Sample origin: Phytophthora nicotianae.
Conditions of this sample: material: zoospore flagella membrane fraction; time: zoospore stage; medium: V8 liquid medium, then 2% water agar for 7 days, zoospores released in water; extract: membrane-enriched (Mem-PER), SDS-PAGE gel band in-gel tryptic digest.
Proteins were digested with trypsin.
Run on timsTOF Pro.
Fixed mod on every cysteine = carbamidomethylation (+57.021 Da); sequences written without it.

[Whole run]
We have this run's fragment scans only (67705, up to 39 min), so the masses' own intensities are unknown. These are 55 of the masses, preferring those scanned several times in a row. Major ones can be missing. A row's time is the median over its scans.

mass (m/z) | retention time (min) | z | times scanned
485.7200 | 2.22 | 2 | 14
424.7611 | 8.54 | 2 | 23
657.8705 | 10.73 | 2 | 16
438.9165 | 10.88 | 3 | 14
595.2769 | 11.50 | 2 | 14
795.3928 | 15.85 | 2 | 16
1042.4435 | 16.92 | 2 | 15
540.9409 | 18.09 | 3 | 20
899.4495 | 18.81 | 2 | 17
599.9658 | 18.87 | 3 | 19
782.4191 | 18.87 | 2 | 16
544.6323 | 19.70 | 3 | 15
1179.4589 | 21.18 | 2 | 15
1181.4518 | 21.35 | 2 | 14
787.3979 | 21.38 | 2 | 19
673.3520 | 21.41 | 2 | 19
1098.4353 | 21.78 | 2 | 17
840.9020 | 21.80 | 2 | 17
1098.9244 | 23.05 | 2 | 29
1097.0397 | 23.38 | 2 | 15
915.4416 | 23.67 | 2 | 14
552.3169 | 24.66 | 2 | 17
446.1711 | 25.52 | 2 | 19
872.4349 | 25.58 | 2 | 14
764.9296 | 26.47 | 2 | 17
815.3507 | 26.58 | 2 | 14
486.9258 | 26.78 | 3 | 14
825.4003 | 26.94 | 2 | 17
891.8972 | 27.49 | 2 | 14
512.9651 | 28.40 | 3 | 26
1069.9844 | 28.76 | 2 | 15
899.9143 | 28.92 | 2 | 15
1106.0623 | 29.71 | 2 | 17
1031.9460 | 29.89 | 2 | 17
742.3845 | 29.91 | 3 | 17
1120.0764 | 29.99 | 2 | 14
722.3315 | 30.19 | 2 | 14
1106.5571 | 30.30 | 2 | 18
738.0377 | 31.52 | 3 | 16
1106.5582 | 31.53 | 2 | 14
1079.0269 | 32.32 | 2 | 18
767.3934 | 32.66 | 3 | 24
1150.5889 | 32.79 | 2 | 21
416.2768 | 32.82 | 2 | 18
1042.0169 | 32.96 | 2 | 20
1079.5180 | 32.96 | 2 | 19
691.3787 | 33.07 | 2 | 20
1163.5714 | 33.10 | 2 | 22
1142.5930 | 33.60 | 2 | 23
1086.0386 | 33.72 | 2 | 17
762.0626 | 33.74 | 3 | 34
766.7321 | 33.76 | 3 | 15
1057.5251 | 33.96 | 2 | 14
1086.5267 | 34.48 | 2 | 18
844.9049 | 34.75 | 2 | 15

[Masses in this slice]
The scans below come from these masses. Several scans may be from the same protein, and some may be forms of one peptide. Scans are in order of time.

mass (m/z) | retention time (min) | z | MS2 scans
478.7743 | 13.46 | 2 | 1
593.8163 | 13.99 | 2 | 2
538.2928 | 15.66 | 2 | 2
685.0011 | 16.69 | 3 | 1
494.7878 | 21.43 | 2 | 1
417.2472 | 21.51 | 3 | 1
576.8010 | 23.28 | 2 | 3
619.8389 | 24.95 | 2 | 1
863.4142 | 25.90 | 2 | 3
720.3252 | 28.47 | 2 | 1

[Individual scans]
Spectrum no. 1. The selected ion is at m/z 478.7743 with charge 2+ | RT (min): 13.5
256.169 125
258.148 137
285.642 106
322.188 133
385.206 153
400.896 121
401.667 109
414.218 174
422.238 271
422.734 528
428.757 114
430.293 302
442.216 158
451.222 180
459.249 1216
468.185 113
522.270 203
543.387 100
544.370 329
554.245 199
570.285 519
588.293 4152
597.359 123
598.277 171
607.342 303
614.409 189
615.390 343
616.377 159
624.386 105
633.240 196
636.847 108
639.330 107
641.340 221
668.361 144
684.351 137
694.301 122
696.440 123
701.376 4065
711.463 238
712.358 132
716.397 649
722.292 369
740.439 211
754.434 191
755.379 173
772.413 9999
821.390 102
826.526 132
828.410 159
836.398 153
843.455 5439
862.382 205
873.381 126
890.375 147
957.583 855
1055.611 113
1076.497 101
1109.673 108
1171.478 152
Best candidate: LAAIEHFR (high)
Source protein: FYVE-type domain-containing protein (L916_10662, W2IWE7)
Peak annotations: y6+ 772.413, y7+ 843.455, y4+ 588.293, y5+ 701.376, y3+ 459.249, y4-H2O+ 570.285, y6-NH3+ 755.379, y3-NH3+ 442.216, y5-NH3+ 684.351, y2+ 322.188, b3+ 256.169, y4-H2O++ 285.642

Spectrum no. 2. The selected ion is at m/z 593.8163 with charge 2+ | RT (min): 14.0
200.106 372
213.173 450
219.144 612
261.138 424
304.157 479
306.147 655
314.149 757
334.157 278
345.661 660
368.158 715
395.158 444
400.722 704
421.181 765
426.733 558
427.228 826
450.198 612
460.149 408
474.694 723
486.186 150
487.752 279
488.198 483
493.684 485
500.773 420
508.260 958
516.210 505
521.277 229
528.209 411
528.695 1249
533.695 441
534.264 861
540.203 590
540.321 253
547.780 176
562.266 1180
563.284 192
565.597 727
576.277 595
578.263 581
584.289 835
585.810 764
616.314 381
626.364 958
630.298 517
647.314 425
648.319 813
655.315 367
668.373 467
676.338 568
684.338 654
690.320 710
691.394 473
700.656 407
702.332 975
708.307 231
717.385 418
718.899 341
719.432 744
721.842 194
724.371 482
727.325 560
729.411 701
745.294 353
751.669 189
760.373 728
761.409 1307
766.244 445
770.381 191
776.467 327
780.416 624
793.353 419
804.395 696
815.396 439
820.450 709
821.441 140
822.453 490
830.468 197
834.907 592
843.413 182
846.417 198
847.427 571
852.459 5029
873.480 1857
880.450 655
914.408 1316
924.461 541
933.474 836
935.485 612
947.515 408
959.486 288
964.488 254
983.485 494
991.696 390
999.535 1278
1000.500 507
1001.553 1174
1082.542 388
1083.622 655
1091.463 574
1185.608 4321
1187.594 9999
Best candidate: NAQLLNAASER (fairly high)
Source protein: FYVE-type domain-containing protein (L916_10662, W2IWE7)
Peak annotations: y8+ 873.480, y9+ 1001.553, b4+ 427.228, b3+ 314.149, y6-NH3+ 630.298, y2+ 304.157, y6+ 647.314, b5+ 540.321

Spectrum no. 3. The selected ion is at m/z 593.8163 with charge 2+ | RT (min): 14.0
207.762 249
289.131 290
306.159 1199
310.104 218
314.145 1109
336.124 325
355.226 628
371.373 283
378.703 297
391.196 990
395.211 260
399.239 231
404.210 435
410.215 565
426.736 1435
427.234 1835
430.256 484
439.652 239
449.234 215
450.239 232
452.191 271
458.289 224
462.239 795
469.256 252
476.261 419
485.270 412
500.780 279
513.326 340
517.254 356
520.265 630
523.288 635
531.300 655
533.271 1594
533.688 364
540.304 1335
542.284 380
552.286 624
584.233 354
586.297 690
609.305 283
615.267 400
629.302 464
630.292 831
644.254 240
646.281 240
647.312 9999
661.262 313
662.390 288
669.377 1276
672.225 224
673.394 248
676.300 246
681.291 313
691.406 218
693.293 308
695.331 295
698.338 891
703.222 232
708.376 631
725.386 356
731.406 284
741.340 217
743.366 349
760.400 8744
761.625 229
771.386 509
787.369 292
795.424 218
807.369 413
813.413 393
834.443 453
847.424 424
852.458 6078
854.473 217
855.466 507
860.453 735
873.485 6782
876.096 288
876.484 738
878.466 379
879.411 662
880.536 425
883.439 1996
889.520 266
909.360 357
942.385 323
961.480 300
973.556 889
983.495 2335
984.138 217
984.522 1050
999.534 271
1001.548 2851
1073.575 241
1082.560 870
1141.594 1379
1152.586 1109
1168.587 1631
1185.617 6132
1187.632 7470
The same precursor as scan 2 and at about the same time. Recurring here: that scan's b3+, b4+, y6+, y8+ and y9+.
Best candidate: NAQLLNAASER (high)
Source protein: FYVE-type domain-containing protein (L916_10662, W2IWE7)
Peak annotations: y6+ 647.312, y7+ 760.400, y8+ 873.485, y9+ 1001.548, b4+ 427.234, y5+ 533.271, b5+ 540.304, b3+ 314.145, y9-NH3+ 984.522, y3+ 391.196, y6-NH3+ 630.292, y4+ 462.239, b5-NH3+ 523.288, b7-NH3+ 708.376, y8-H2O+ 855.466, y6-H2O+ 629.302, b7+ 725.386, y7-NH3+ 743.366, a4+ 399.239

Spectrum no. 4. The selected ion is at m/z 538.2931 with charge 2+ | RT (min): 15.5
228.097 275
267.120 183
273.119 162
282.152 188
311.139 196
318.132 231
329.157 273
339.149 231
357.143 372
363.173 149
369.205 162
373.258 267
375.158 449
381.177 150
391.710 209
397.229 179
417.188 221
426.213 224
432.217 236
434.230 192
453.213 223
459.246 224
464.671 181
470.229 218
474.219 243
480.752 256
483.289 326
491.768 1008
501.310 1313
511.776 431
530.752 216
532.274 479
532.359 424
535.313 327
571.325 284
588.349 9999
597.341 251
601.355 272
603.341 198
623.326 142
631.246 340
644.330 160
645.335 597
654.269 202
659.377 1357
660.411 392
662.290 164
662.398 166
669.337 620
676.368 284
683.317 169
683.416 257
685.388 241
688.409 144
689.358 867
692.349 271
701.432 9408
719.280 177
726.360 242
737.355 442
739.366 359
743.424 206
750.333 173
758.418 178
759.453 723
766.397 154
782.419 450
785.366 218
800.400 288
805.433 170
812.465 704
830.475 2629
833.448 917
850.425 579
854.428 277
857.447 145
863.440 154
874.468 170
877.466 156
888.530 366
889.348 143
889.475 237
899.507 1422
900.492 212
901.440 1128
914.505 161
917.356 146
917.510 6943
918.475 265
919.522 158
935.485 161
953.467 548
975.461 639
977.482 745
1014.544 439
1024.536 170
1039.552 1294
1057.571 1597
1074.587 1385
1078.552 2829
Best candidate: GTSELSQVVR (high)
Source protein: FYVE-type domain-containing protein (L916_10662, W2IWE7)
Peak annotations: y5+ 588.349, y6+ 701.432, y8+ 917.510, y7+ 830.475, y8-H2O+ 899.507, y4+ 501.310, y7-H2O+ 812.465, b4+ 375.158, b4-H2O+ 357.143, y5-NH3+ 571.325, b3-H2O+ 228.097, y3+ 373.258, y6-H2O+ 683.416, internal TSE 318.132, b8-NH3+ 785.366, b5-H2O+ 470.229, y8-NH3+ 900.492

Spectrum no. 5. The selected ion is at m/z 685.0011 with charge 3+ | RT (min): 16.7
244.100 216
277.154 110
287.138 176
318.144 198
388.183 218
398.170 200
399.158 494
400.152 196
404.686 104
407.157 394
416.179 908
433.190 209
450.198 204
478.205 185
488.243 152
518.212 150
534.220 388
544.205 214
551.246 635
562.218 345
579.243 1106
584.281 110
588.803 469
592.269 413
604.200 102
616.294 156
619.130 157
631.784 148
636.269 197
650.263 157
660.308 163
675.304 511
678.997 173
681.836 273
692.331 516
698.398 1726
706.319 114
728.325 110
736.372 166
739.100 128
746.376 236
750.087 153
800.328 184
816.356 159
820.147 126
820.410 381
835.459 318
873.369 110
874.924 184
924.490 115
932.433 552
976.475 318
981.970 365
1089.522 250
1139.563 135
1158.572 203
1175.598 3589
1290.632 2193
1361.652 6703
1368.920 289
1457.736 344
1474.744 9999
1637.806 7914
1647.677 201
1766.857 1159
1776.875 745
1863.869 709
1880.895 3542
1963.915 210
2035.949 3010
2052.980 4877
Best candidate: TANEYIADPENHPLGQQR (high)
Source protein: FYVE-type domain-containing protein (L916_10662, W2IWE7)
Peak annotations: y13+ 1474.744, y14+ 1637.806, y12+ 1361.652, p+ 2052.980, y10+ 1175.598, y16+ 1880.895, y11+ 1290.632, y6+ 698.398, y15+ 1766.857, b5+ 579.243, b4+ 416.179, y16-NH3+ 1863.869, a5+ 551.246, y16-NH3++ 932.433, b6+ 692.331, b6-NH3+ 675.304, b4-NH3+ 399.158, internal NEY 407.157, b5-NH3+ 562.218, y13-NH3+ 1457.736, y7+ 835.459, y17++ 976.475, a4+ 388.183, y10-NH3+ 1158.572, b4-H2O+ 398.170, internal PENH 478.205, y15-H2O++ 874.924, b3+ 287.138, p-H2O+++ 678.997, internal YI 277.154

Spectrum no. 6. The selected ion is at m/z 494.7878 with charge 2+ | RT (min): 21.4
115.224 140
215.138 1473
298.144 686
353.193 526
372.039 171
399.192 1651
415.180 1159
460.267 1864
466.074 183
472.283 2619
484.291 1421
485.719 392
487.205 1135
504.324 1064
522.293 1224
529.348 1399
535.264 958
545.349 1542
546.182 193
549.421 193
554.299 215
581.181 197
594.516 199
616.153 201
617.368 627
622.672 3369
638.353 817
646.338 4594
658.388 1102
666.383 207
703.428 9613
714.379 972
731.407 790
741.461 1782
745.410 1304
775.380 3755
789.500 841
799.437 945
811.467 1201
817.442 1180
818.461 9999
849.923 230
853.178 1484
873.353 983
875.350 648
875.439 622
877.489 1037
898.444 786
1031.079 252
Best candidate: not identified

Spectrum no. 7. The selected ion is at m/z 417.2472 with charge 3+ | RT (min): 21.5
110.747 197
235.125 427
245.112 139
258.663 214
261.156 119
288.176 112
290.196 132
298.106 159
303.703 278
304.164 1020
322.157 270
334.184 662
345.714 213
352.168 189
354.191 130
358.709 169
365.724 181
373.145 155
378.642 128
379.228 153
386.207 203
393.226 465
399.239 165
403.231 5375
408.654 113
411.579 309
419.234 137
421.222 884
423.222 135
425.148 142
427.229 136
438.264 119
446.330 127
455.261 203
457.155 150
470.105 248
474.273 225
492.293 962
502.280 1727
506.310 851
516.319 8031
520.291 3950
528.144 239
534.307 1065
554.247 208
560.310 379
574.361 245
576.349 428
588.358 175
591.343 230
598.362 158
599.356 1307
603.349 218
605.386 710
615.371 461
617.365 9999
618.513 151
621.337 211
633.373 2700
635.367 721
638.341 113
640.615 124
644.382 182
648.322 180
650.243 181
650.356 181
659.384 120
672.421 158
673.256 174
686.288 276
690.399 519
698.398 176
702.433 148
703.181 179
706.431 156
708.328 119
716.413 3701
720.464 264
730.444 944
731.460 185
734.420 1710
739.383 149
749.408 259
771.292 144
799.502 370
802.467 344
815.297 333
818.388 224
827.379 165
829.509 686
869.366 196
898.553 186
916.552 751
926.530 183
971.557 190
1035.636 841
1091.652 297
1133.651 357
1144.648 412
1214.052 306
Best candidate: VPHSVITLVER (high)
Source protein: FYVE-type domain-containing protein (L916_10662, W2IWE7)
Peak annotations: y5+ 617.365, y4+ 516.319, y3+ 403.231, b5+ 520.291, b7-H2O+ 716.413, b6+ 633.373, b5-H2O+ 502.280, b7+ 734.420, y5-H2O+ 599.356, internal PHSVI 534.307, y2+ 304.164, a5+ 492.293, y6+ 730.444, b4+ 421.222, y8+ 916.552, y7+ 829.509, b3+ 334.184, a4+ 393.226, b6-H2O+ 615.371, y10-NH3+ 1133.651, p-NH3+++ 411.579, y4++ 258.663, y3-NH3+ 386.207, y8-H2O+ 898.553, y6++ 365.724, b7-H2O++ 358.709, a7+ 706.431

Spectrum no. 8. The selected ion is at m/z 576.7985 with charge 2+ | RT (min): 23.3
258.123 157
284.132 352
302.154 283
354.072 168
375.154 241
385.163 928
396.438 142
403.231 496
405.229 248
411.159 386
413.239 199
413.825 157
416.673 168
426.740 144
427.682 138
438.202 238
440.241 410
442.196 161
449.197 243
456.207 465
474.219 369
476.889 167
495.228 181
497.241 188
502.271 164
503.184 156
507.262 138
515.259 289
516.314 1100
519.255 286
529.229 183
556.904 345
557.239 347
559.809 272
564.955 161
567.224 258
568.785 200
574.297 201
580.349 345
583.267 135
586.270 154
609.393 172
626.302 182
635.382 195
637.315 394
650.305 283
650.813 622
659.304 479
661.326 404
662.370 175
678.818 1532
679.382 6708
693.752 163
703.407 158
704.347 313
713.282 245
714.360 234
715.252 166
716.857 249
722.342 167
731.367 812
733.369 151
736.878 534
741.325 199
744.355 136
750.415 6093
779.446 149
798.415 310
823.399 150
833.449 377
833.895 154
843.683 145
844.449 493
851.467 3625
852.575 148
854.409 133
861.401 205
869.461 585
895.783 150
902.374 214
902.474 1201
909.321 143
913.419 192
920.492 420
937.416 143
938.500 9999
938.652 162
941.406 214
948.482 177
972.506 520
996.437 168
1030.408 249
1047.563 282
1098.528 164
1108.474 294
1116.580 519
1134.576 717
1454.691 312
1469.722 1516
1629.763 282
Best candidate: DVSTAYLVER (high)
Source protein: FYVE-type domain-containing protein (L916_10662, W2IWE7)
Peak annotations: y8+ 938.500, y5+ 679.382, y6+ 750.415, y7+ 851.467, y4+ 516.314, y3+ 403.231, b5-H2O+ 456.207, y8-H2O+ 920.492, y7-H2O+ 833.449, b5+ 474.219

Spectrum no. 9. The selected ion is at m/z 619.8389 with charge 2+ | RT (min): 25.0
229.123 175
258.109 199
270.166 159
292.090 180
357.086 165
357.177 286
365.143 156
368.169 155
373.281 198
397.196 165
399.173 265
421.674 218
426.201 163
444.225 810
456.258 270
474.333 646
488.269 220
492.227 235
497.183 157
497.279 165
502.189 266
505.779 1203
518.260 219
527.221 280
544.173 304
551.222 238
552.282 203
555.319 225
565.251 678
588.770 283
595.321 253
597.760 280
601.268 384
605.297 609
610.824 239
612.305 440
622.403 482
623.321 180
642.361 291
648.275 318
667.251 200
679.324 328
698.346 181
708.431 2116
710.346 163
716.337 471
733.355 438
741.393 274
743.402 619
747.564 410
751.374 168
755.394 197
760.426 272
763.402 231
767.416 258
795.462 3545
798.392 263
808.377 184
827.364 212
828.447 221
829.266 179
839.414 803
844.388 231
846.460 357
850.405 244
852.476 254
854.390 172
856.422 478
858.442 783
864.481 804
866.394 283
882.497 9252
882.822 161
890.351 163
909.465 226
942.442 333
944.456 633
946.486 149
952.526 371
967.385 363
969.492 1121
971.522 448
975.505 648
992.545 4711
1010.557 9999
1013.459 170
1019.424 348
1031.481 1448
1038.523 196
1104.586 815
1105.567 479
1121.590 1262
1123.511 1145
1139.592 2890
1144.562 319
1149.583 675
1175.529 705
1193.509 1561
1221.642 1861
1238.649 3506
Best candidate: VEQSSSFTLLK (high)
Source protein: FYVE-type domain-containing protein (L916_10662, W2IWE7)
Peak annotations: y9+ 1010.557, y8+ 882.497, y9-H2O+ 992.545, y7+ 795.462, y10+ 1139.592, y6+ 708.431, y10-H2O+ 1121.590, y9++ 505.779, y8-H2O+ 864.481, y4+ 474.333, b3+ 357.177, b8+ 866.394, p-H2O++ 610.824, internal EQ 258.109, y3+ 373.281, b4-H2O+ 426.201

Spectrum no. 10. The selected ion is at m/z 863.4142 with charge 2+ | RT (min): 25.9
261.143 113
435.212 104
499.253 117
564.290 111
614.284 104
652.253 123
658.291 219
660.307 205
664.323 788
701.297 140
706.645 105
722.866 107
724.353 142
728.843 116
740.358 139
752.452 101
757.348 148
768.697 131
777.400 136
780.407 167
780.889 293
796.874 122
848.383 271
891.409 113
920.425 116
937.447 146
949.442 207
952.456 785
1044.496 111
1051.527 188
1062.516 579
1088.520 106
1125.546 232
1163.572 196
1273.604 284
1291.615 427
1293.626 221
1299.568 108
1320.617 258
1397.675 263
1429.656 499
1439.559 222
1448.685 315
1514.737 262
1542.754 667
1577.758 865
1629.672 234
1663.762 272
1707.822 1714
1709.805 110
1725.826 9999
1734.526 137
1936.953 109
Best candidate: SKPEGDSFTITQSSLE (high)
Source protein: FYVE-type domain-containing protein (L916_10662, W2IWE7)
Peak annotations: p+ 1725.826, y6+ 664.323, b10+ 1062.516, b12+ 1291.615, b14-NH3+ 1448.685, b15-H2O++ 780.889, b12-H2O+ 1273.604, b8+ 848.383, b9+ 949.442, b11+ 1163.572, b14-H2O++ 724.353, b7+ 701.297, y7+ 777.400, b5+ 499.253, y2+ 261.143, b10-H2O+ 1044.496, y4+ 435.212, b6+ 614.284

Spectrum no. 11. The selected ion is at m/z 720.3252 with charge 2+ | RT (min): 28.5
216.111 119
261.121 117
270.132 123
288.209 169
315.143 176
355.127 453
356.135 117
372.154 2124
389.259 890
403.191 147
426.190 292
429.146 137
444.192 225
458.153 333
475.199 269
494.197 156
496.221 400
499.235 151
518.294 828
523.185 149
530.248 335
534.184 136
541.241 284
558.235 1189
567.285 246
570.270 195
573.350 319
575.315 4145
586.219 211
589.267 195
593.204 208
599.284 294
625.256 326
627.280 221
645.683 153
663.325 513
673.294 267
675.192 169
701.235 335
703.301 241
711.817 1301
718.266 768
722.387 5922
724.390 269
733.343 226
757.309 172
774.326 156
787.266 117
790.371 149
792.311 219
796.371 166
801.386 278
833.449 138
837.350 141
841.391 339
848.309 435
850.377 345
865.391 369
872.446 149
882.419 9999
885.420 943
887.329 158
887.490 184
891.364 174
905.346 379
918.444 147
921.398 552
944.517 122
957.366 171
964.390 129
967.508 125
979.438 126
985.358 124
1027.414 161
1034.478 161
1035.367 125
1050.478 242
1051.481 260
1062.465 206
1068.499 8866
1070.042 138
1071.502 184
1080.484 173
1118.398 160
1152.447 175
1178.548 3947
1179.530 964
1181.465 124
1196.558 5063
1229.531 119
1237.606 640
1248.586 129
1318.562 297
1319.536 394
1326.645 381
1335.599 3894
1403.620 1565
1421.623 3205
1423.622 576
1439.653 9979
Best candidate: NEQWCFGETLR (high)
Source protein: FYVE-type domain-containing protein (L916_10662, W2IWE7)
Peak annotations: y7+ 882.419, p+ 1439.653, y8+ 1068.499, y6+ 722.387, y9+ 1196.558, y5+ 575.315, y9-H2O+ 1178.548, b3+ 372.154, p-NH3++ 711.817, b4+ 558.235, y9-NH3+ 1179.530, y4+ 518.294, b5+ 718.266, b3-NH3+ 355.127, b6-NH3+ 848.309, y7-NH3+ 865.391, b5-NH3+ 701.235, y8-NH3+ 1051.481, internal EQW 444.192, b9+ 1152.447

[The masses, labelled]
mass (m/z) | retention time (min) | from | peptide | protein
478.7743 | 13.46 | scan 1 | LAAIEHFR | FYVE-type domain-containing protein (W2IWE7)
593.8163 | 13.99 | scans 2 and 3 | NAQLLNAASER | FYVE-type domain-containing protein (W2IWE7)
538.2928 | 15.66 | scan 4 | GTSELSQVVR | FYVE-type domain-containing protein (W2IWE7)
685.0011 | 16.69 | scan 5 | TANEYIADPENHPLGQQR | FYVE-type domain-containing protein (W2IWE7)
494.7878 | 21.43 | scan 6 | no label | -
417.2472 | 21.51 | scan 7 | VPHSVITLVER | FYVE-type domain-containing protein (W2IWE7)
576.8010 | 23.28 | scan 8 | DVSTAYLVER | FYVE-type domain-containing protein (W2IWE7)
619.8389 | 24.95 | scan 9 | VEQSSSFTLLK | FYVE-type domain-containing protein (W2IWE7)
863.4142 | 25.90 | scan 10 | SKPEGDSFTITQSSLE | FYVE-type domain-containing protein (W2IWE7)
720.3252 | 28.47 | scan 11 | NEQWCFGETLR | FYVE-type domain-containing protein (W2IWE7)

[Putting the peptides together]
- Scans 1, 2, 3, 4, 5, 7, 8, 9, 10 and 11: 9 peptides of FYVE-type domain-containing protein (L916_10662, W2IWE7). These scans cover residues 106-116, 197-223, 248-257, 300-309, 486-496, 562-569, 592-602 and 721-738 of its 755 residues.